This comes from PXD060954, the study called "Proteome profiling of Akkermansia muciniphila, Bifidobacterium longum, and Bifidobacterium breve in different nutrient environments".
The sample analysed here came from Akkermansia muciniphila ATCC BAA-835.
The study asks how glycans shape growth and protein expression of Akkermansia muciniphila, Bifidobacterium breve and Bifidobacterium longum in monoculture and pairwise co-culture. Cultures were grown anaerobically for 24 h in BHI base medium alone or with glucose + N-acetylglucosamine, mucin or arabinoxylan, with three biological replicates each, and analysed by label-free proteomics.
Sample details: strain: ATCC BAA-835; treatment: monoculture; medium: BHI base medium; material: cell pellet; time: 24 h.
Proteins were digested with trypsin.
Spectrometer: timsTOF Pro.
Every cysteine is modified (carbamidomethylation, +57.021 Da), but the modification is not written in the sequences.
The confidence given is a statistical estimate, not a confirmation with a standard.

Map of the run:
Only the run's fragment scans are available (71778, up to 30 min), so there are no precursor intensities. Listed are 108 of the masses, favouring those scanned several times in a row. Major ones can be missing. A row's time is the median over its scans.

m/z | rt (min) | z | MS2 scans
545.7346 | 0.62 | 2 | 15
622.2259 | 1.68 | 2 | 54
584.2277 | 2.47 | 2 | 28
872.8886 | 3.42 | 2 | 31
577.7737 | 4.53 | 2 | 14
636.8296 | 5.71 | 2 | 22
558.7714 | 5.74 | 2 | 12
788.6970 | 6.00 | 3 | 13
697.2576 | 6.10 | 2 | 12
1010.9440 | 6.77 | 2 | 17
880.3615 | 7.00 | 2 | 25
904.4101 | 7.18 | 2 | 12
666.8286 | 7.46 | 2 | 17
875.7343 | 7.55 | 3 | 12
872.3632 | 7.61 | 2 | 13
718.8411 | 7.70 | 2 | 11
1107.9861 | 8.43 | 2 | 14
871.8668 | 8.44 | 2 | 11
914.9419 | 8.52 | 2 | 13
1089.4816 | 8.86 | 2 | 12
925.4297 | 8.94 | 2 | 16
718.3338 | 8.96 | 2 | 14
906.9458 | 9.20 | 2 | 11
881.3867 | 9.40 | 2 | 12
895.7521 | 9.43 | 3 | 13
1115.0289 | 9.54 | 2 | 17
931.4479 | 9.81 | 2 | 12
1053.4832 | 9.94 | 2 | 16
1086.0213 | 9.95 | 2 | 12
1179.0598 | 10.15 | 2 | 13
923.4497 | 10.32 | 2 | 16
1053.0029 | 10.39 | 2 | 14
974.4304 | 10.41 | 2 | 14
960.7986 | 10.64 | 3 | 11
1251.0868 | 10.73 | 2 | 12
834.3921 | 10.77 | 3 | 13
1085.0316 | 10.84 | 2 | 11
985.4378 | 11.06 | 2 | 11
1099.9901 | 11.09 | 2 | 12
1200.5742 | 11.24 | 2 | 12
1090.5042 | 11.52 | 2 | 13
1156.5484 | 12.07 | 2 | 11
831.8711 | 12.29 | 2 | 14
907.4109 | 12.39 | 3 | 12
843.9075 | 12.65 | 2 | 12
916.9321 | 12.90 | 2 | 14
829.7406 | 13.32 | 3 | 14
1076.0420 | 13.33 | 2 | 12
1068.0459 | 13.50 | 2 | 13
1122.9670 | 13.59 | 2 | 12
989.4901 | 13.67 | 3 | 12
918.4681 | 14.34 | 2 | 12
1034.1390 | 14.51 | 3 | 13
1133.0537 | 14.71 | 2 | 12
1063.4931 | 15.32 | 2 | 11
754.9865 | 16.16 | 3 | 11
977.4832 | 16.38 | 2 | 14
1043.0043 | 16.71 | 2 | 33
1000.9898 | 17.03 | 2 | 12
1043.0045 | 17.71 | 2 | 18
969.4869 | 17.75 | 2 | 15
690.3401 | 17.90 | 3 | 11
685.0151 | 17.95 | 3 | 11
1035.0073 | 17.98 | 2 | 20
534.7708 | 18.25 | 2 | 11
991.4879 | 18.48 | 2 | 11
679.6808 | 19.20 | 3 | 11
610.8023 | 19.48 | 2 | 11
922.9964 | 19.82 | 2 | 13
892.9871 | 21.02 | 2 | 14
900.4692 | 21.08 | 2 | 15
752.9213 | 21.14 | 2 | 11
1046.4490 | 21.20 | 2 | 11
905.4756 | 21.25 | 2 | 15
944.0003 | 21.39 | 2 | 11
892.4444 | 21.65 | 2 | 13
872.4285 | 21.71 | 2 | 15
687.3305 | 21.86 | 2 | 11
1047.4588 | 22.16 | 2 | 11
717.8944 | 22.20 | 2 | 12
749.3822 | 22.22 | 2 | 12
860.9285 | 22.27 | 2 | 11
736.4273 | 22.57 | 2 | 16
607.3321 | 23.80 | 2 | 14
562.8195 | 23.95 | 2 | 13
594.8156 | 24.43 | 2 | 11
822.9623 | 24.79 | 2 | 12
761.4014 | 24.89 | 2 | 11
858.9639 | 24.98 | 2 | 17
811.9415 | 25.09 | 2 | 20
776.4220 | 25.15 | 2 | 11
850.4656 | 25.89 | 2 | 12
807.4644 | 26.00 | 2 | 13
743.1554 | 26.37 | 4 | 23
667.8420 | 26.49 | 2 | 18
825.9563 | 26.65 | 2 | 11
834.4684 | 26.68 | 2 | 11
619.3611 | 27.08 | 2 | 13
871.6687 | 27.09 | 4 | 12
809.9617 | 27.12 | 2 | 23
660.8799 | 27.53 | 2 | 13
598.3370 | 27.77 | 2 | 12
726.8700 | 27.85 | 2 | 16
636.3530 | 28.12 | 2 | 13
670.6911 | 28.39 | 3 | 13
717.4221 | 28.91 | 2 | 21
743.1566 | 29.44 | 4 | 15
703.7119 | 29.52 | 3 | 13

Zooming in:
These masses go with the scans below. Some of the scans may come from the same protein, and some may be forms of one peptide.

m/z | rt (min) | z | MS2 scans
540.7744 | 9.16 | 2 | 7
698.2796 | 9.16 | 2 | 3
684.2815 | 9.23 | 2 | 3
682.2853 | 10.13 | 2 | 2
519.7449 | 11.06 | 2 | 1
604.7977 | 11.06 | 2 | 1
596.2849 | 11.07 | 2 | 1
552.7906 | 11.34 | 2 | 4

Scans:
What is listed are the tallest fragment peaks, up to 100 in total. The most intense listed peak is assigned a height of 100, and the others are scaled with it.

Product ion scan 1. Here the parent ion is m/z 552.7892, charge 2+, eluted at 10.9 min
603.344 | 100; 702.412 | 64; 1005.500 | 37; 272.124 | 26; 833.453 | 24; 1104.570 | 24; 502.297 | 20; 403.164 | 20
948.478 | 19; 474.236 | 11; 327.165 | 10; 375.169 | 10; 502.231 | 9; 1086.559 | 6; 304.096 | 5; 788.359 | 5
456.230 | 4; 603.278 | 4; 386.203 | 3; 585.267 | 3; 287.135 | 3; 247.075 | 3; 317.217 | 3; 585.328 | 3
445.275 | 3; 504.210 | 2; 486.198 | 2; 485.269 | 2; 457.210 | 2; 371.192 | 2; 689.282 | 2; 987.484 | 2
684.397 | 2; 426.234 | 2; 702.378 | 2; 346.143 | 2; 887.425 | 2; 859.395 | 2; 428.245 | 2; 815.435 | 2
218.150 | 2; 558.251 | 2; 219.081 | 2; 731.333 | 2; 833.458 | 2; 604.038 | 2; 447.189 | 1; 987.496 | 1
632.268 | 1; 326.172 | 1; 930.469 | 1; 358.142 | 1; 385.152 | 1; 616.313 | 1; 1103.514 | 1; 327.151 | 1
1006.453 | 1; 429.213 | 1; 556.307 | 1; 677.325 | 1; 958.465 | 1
Likeliest peptide: VGDMVTGQVAK (very high)
Source protein: 30S ribosomal protein S1 (Amuc_0247, B2UME1)
Annotated peaks:
m/z 218.15: y(2)
m/z 247.08: internal DM
m/z 272.12: b(3)
m/z 287.14: internal TGQ
m/z 304.10: internal GDM
m/z 317.22: y(3)
m/z 346.14: internal DMV
m/z 375.17: a(4)
m/z 385.15: b(4)-H2O
m/z 386.20: internal VTGQ
m/z 403.16: b(4)
m/z 428.25: y(4)-NH3
m/z 445.28: y(4)
m/z 447.19: internal DMVT
m/z 474.24: a(5)
m/z 485.27: y(5)-NH3
m/z 502.23: b(5)
m/z 502.30: y(5)
m/z 585.27: b(6)-H2O
m/z 585.33: y(6)-H2O
m/z 603.28: b(6)
m/z 603.34: y(6)
m/z 684.40: y(7)-H2O
m/z 702.41: y(7)
m/z 788.36: b(8)
m/z 815.44: y(8)-H2O
m/z 833.45: y(8)
m/z 887.43: b(9)
m/z 930.47: y(9)-H2O
m/z 948.48: y(9)
m/z 958.47: b(10)
m/z 987.50: y(10)-H2O
m/z 1005.50: y(10)
m/z 1104.57: precursor

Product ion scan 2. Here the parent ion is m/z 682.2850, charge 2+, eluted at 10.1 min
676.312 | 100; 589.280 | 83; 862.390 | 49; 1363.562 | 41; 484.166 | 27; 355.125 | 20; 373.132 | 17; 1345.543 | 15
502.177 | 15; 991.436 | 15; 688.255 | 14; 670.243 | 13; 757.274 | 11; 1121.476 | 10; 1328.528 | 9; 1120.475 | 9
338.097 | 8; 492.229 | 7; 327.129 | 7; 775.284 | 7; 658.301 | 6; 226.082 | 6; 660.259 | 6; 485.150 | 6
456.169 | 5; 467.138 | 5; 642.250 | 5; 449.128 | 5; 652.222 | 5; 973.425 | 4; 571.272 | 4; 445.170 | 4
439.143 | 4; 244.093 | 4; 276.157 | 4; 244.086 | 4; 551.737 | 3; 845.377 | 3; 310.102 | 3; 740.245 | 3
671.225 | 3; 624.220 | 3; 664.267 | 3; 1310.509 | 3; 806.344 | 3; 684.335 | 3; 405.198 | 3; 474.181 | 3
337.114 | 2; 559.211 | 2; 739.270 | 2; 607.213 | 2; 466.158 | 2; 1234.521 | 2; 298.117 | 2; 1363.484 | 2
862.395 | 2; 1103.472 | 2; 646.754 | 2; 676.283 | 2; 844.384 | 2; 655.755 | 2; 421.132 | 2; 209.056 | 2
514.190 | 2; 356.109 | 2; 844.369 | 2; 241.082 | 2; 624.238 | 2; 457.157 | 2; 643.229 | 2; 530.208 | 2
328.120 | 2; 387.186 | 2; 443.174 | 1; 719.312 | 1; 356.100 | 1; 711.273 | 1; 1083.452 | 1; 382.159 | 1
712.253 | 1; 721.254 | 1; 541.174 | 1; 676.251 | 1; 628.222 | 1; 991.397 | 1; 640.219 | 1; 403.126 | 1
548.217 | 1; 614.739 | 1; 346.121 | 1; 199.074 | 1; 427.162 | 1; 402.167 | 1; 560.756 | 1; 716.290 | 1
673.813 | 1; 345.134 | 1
Likeliest peptide: ENEEWSPSEEK (very high)
Source protein: 30S ribosomal protein S1 (Amuc_0247, B2UME1)
Annotated peaks:
m/z 226.08: b(2)-H2O
m/z 244.09: b(2)
m/z 276.16: y(2)
m/z 345.13: a(3)
m/z 346.12: internal SEE
m/z 355.13: b(3)-H2O
m/z 356.11: b(3)-NH3
m/z 373.13: b(3)
m/z 387.19: y(3)-H2O
m/z 405.20: y(3)
m/z 427.16: internal EEW-H2O
m/z 443.17: internal PSEE
m/z 445.17: internal EEW
m/z 474.18: a(4)
m/z 484.17: b(4)-H2O
m/z 485.15: b(4)-NH3
m/z 492.23: y(4)
m/z 502.18: b(4)
m/z 551.74: y(9)-H2O^2+
m/z 559.21: internal NEEW
m/z 571.27: y(5)-H2O
m/z 589.28: y(5)
m/z 658.30: y(6)-H2O
m/z 660.26: a(5)
m/z 670.24: b(5)-H2O
m/z 671.23: b(5)-NH3
m/z 676.31: y(6)
m/z 688.26: b(5)
m/z 757.27: b(6)-H2O
m/z 775.28: b(6)
m/z 844.38: y(7)-H2O
m/z 845.38: y(7)-NH3
m/z 862.40: y(7)
m/z 973.43: y(8)-H2O
m/z 991.44: y(8)
m/z 1120.48: y(9)
m/z 1121.48: y(9) iso1
m/z 1234.52: y(10)
m/z 1363.56: precursor

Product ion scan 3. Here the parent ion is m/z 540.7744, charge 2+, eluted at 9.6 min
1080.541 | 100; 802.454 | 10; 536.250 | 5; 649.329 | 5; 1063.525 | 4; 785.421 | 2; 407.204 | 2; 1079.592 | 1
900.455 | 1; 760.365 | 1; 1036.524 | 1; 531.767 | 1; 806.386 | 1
Likeliest peptide: YDTEQLRR (low)
Source protein: 30S ribosomal protein S1 (Amuc_0247, B2UME1), if the peptide is right
Annotated peaks:
m/z 531.77: precursor-H2O^2+
m/z 785.42: y(6)-NH3
m/z 802.45: y(6)
m/z 900.46: y(7)-NH3
m/z 1080.54: precursor

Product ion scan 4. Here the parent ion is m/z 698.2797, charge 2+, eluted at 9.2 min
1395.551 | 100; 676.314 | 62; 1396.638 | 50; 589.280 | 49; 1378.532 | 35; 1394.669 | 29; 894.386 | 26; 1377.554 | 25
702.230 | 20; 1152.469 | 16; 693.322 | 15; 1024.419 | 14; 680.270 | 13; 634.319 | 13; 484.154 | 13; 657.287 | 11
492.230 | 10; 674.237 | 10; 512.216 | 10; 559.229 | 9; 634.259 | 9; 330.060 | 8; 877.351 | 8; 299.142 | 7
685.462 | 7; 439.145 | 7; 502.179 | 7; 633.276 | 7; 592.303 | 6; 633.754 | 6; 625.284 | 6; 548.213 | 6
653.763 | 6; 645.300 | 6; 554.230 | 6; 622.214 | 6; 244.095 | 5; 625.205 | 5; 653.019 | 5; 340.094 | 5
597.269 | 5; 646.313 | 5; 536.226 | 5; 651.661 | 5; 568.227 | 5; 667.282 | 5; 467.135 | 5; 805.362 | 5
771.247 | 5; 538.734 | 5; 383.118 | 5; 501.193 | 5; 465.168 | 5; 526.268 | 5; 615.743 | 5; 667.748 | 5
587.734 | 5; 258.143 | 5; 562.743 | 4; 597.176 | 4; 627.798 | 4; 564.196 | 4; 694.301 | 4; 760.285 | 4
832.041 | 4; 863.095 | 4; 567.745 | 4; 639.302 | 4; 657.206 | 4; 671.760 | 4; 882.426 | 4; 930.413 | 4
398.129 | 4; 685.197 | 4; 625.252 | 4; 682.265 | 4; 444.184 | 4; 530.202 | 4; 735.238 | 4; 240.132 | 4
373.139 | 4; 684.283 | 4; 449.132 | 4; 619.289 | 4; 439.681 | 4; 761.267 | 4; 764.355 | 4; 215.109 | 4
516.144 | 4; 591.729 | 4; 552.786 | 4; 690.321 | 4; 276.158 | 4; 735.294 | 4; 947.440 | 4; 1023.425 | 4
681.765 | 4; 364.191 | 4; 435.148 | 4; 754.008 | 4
Compared with scan 2, this peptide measures about 31.99 Da heavier. The peaks in common include that scan's b(2), b(3), b(4), y(2), y(4), y(5) and y(6). Moved by the same mass: scan 2's y(7) to 894.39, y(8) to 1023.43, y(9) to 1152.47.
Likeliest peptide: ENEEW[Dioxidation]SPSEEK (high)
Source protein: 30S ribosomal protein S1 (Amuc_0247, B2UME1)
Annotated peaks:
m/z 244.10: b(2)
m/z 258.14: y(2)-H2O
m/z 276.16: y(2)
m/z 373.14: b(3)
m/z 435.15: internal EW[Dioxidation]S
m/z 492.23: y(4)
m/z 502.18: b(4)
m/z 512.22: y(8)^2+
m/z 564.20: internal EEW[Dioxidation]S
m/z 568.23: y(9)-NH3^2+
m/z 589.28: y(5)
m/z 625.25: y(10)-NH3^2+
m/z 633.75: y(10)^2+
m/z 634.26: y(10)^2+ iso1
m/z 676.31: y(6)
m/z 702.23: b(5)-H2O
m/z 877.35: y(7)-NH3
m/z 894.39: y(7)
m/z 1023.43: y(8)
m/z 1152.47: y(9)
m/z 1395.55: precursor

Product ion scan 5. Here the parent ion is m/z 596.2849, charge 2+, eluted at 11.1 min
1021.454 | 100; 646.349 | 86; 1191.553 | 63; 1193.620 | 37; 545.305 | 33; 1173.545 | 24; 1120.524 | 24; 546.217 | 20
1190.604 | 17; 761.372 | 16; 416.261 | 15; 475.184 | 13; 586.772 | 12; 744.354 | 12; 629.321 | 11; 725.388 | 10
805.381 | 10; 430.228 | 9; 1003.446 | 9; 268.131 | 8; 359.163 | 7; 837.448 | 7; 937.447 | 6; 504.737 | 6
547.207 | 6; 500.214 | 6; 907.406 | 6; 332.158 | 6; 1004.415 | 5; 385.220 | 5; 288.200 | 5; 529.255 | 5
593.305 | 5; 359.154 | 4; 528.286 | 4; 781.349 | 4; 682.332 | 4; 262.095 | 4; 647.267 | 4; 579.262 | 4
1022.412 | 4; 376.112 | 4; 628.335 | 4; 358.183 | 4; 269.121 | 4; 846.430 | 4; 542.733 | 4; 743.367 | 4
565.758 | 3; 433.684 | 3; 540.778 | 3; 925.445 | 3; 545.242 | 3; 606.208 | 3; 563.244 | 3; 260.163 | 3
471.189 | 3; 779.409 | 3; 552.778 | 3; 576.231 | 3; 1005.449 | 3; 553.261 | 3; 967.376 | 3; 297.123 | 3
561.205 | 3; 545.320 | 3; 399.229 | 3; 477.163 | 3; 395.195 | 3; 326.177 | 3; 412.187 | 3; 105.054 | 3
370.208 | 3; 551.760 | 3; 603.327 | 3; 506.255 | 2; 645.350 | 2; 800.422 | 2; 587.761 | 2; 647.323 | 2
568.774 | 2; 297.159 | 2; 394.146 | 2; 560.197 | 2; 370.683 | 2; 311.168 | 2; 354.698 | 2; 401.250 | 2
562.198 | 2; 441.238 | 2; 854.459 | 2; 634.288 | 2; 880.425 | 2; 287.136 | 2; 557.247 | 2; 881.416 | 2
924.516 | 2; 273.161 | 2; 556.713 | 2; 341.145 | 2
Likeliest peptide: AVN[Ammonia-loss]YDTEQLR (moderate)
Source protein: 30S ribosomal protein S1 (Amuc_0247, B2UME1), if the peptide is right
Annotated peaks:
m/z 268.13: b(3)
m/z 288.20: y(2)
m/z 341.15: internal TEQ-H2O
m/z 359.15: internal TEQ
m/z 376.11: internal N[Ammonia-loss]YD
m/z 399.23: y(3)-NH3
m/z 416.26: y(3)
m/z 475.18: internal VN[Ammonia-loss]YD
m/z 477.16: internal N[Ammonia-loss]YDT
m/z 545.31: y(4)
m/z 546.22: b(5)
m/z 551.76: y(9)-H2O^2+
m/z 587.76: precursor-NH3^2+
m/z 628.34: y(5)-H2O
m/z 629.32: y(5)-NH3
m/z 646.35: y(5)
m/z 647.27: b(6)
m/z 743.37: y(6)-H2O
m/z 744.35: y(6)-NH3
m/z 761.37: y(6)
m/z 907.41: y(7)-NH3
m/z 1003.45: y(8)-H2O
m/z 1004.42: y(8)-NH3
m/z 1021.45: y(8)
m/z 1120.52: y(9)
m/z 1191.55: precursor

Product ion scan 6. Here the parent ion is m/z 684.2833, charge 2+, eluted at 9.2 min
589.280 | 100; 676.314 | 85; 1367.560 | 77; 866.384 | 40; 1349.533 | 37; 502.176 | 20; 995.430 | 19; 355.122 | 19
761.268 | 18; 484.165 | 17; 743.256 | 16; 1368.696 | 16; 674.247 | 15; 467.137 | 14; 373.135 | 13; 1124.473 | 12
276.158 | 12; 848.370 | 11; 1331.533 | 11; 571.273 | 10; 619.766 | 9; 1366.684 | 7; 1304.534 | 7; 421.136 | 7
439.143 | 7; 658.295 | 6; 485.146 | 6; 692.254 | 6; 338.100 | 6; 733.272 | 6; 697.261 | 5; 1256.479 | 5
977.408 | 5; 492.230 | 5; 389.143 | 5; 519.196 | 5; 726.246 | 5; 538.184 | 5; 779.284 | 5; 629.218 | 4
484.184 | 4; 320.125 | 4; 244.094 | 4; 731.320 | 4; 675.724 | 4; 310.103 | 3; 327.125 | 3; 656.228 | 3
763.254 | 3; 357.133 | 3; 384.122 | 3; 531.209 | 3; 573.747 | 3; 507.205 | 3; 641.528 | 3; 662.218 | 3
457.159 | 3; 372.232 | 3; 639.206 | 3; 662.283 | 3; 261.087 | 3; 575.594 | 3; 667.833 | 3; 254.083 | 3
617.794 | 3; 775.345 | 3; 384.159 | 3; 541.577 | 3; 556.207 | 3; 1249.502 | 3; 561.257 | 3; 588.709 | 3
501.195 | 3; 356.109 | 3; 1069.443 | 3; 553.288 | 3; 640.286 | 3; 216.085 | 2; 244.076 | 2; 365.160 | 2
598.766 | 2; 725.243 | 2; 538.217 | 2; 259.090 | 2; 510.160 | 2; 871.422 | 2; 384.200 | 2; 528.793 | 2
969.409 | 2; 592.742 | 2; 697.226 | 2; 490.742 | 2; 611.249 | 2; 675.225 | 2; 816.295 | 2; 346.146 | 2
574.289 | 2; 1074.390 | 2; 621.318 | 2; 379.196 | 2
Relative to scan 2, the neutral mass is about 4.00 Da heavier. Recurring here: scan 2's b(2), b(3), b(4), y(2), y(4), y(5) and y(6). Shifted by that mass: that scan's b(5) to 692.25, b(6) to 779.28, y(7) to 866.38, y(8) to 995.43, y(9) to 1124.47.
Likeliest peptide: ENEEW[Trp->Kynurenin]SPSEEK (high)
Source protein: 30S ribosomal protein S1 (Amuc_0247, B2UME1)
Annotated peaks:
m/z 244.09: b(2)
m/z 259.09: internal EE
m/z 276.16: y(2)
m/z 320.13: internal EW[Trp->Kynurenin]
m/z 355.12: b(3)-H2O
m/z 356.11: b(3)-NH3
m/z 373.14: b(3)
m/z 484.17: b(4)-H2O
m/z 485.15: b(4)-NH3
m/z 492.23: y(4)
m/z 502.18: b(4)
m/z 571.27: y(5)-H2O
m/z 589.28: y(5)
m/z 611.25: y(10)-NH3^2+
m/z 619.77: y(10)^2+
m/z 658.30: y(6)-H2O
m/z 674.25: b(5)-H2O
m/z 675.23: b(5)-NH3
m/z 676.31: y(6)
m/z 692.25: b(5)
m/z 761.27: b(6)-H2O
m/z 779.28: b(6)
m/z 848.37: y(7)-H2O
m/z 866.38: y(7)
m/z 977.41: y(8)-H2O
m/z 995.43: y(8)
m/z 1074.39: b(9)-H2O
m/z 1124.47: y(9)
m/z 1367.56: precursor

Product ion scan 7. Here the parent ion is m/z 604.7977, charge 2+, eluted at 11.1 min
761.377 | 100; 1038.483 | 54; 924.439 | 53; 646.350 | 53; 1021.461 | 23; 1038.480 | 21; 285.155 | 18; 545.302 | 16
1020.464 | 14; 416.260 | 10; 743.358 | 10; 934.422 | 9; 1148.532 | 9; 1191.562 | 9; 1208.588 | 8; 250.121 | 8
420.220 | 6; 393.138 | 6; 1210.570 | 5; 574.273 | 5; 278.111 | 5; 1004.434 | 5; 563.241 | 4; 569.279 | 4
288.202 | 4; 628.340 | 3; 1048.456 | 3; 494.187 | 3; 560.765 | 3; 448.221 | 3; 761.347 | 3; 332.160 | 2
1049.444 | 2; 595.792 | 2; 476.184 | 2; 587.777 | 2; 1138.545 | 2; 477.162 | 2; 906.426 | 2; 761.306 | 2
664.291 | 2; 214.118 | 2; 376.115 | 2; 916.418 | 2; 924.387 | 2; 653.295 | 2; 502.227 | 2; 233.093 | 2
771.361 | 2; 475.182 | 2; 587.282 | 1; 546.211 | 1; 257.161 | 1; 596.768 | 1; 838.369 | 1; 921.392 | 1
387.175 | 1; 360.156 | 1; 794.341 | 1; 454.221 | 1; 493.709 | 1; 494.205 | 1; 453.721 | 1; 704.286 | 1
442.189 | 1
Likeliest peptide: AVNYDTEQLR (very high)
Source protein: 30S ribosomal protein S1 (Amuc_0247, B2UME1)
Annotated peaks:
m/z 214.12: internal VN
m/z 257.16: a(3)
m/z 278.11: internal NY
m/z 285.16: b(3)
m/z 288.20: y(2)
m/z 393.14: internal NYD
m/z 416.26: y(3)
m/z 420.22: a(4)
m/z 448.22: b(4)
m/z 453.72: y(7)-H2O^2+
m/z 454.22: y(7)-H2O^2+ iso1
m/z 494.19: internal NYDT
m/z 545.30: y(4)
m/z 560.77: y(9)-NH3^2+
m/z 563.24: b(5)
m/z 569.28: y(9)^2+
m/z 595.79: precursor-H2O^2+
m/z 628.34: y(5)-H2O
m/z 646.35: y(5)
m/z 664.29: b(6)
m/z 761.38: y(6)
m/z 906.43: y(7)-H2O
m/z 921.39: b(8)
m/z 924.44: y(7)
m/z 1020.46: y(8)-H2O
m/z 1021.46: y(8)-NH3
m/z 1038.48: y(8)
m/z 1208.59: precursor

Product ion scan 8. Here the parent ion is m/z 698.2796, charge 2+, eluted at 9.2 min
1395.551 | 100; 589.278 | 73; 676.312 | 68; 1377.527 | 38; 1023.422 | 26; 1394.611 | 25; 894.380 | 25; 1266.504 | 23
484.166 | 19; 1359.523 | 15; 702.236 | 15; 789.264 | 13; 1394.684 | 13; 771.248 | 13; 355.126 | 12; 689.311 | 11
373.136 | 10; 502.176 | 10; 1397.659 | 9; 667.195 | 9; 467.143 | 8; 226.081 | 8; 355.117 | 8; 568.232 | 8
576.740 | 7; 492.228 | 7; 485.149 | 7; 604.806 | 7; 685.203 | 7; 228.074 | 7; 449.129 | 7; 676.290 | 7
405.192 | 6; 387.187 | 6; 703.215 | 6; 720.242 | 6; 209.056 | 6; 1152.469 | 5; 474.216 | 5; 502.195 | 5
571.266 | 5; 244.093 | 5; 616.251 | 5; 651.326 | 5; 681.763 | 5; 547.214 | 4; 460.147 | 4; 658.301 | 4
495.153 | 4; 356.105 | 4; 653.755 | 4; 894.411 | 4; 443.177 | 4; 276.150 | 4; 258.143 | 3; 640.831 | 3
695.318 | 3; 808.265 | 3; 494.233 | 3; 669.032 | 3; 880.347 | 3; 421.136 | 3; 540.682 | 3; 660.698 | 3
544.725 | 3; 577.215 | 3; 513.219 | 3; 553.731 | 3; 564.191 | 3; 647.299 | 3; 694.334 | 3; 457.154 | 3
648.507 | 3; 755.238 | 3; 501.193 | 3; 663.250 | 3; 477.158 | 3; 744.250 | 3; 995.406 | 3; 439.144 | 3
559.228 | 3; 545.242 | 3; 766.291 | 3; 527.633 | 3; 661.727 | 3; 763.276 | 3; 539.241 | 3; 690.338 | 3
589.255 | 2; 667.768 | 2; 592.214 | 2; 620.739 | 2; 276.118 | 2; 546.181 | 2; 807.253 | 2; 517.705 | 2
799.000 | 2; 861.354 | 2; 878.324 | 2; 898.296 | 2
The same precursor as scan 4 and at about the same time. The peaks in common include scan 4's b(4), y(2), y(4), y(5), y(6), y(7), y(8) and y(9).
Likeliest peptide: ENEEW[Dioxidation]SPSEEK (high)
Source protein: 30S ribosomal protein S1 (Amuc_0247, B2UME1)
Annotated peaks:
m/z 226.08: b(2)-H2O
m/z 244.09: b(2)
m/z 258.14: y(2)-H2O
m/z 276.15: y(2)
m/z 355.13: b(3)-H2O
m/z 356.11: b(3)-NH3
m/z 373.14: b(3)
m/z 387.19: y(3)-H2O
m/z 405.19: y(3)
m/z 443.18: internal PSEE
m/z 474.22: y(4)-H2O
m/z 477.16: internal EEW[Dioxidation]
m/z 484.17: b(4)-H2O
m/z 485.15: b(4)-NH3
m/z 492.23: y(4)
m/z 502.18: b(4)
m/z 564.19: internal EEW[Dioxidation]S
m/z 568.23: y(9)-NH3^2+
m/z 571.27: y(5)-H2O
m/z 576.74: y(9)^2+
m/z 589.28: y(5)
m/z 658.30: y(6)-H2O
m/z 676.31: y(6)
m/z 702.24: b(5)-H2O
m/z 703.22: b(5)-NH3
m/z 720.24: b(5)
m/z 789.26: b(6)-H2O
m/z 894.38: y(7)
m/z 1023.42: y(8)
m/z 1152.47: y(9)
m/z 1266.50: y(10)
m/z 1395.55: precursor

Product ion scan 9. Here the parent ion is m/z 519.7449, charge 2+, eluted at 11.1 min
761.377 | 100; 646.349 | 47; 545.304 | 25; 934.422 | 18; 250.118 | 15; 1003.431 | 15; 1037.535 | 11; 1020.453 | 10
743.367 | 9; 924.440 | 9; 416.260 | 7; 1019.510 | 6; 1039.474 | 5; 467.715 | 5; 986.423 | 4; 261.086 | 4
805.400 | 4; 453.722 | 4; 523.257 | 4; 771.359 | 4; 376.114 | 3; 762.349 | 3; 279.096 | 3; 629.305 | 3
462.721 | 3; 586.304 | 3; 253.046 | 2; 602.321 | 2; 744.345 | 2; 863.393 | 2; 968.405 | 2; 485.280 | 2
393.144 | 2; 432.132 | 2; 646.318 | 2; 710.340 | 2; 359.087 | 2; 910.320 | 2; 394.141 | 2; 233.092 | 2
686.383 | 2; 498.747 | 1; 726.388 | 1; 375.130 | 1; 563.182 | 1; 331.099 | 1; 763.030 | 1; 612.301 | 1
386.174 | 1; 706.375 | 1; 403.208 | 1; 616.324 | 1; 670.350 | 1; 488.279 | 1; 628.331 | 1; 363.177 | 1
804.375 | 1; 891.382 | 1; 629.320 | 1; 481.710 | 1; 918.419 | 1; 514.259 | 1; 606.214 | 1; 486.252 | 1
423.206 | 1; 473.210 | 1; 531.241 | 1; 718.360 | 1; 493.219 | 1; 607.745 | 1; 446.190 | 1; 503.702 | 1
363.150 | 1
Compared with scan 7, this peptide measures about 170.11 Da lighter. Shared peaks include scan 7's y(3), y(4), y(5), y(6) and y(7). Moved by the same mass: scan 7's b(5) to 393.14 (b(3) here).
Likeliest peptide: NYDTEQLR (very high)
Source protein: 30S ribosomal protein S1 (Amuc_0247, B2UME1)
Annotated peaks:
m/z 250.12: a(2)
m/z 261.09: b(2)-NH3
m/z 279.10: internal YD
m/z 375.13: b(3)-H2O
m/z 376.11: b(3)-NH3
m/z 393.14: b(3)
m/z 416.26: y(3)
m/z 453.72: y(7)-H2O^2+
m/z 462.72: y(7)^2+
m/z 545.30: y(4)
m/z 628.33: y(5)-H2O
m/z 629.32: y(5)-NH3
m/z 646.35: y(5)
m/z 743.37: y(6)-H2O
m/z 744.35: y(6)-NH3
m/z 761.38: y(6)
m/z 924.44: y(7)

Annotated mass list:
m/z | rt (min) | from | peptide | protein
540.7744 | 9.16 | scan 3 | YDTEQLRR (uncertain) | 30S ribosomal protein S1 (B2UME1), if the peptide is right
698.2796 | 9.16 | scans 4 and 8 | ENEEW[Dioxidation]SPSEEK | 30S ribosomal protein S1 (B2UME1)
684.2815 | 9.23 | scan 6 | ENEEW[Trp->Kynurenin]SPSEEK | 30S ribosomal protein S1 (B2UME1)
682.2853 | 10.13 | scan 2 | ENEEWSPSEEK | 30S ribosomal protein S1 (B2UME1)
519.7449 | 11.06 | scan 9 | NYDTEQLR | 30S ribosomal protein S1 (B2UME1)
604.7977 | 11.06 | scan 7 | AVNYDTEQLR | 30S ribosomal protein S1 (B2UME1)
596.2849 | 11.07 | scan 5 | AVN[Ammonia-loss]YDTEQLR (uncertain) | 30S ribosomal protein S1 (B2UME1), if the peptide is right
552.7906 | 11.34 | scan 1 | VGDMVTGQVAK | 30S ribosomal protein S1 (B2UME1)

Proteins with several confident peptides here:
- Scans 1, 2, 4, 6, 7, 8 and 9: 4 peptides of 30S ribosomal protein S1 (Amuc_0247, B2UME1). These scans cover residues 444-454, 515-524 and 552-562 of its 562 residues. Scans 3 and 5 may belong here too.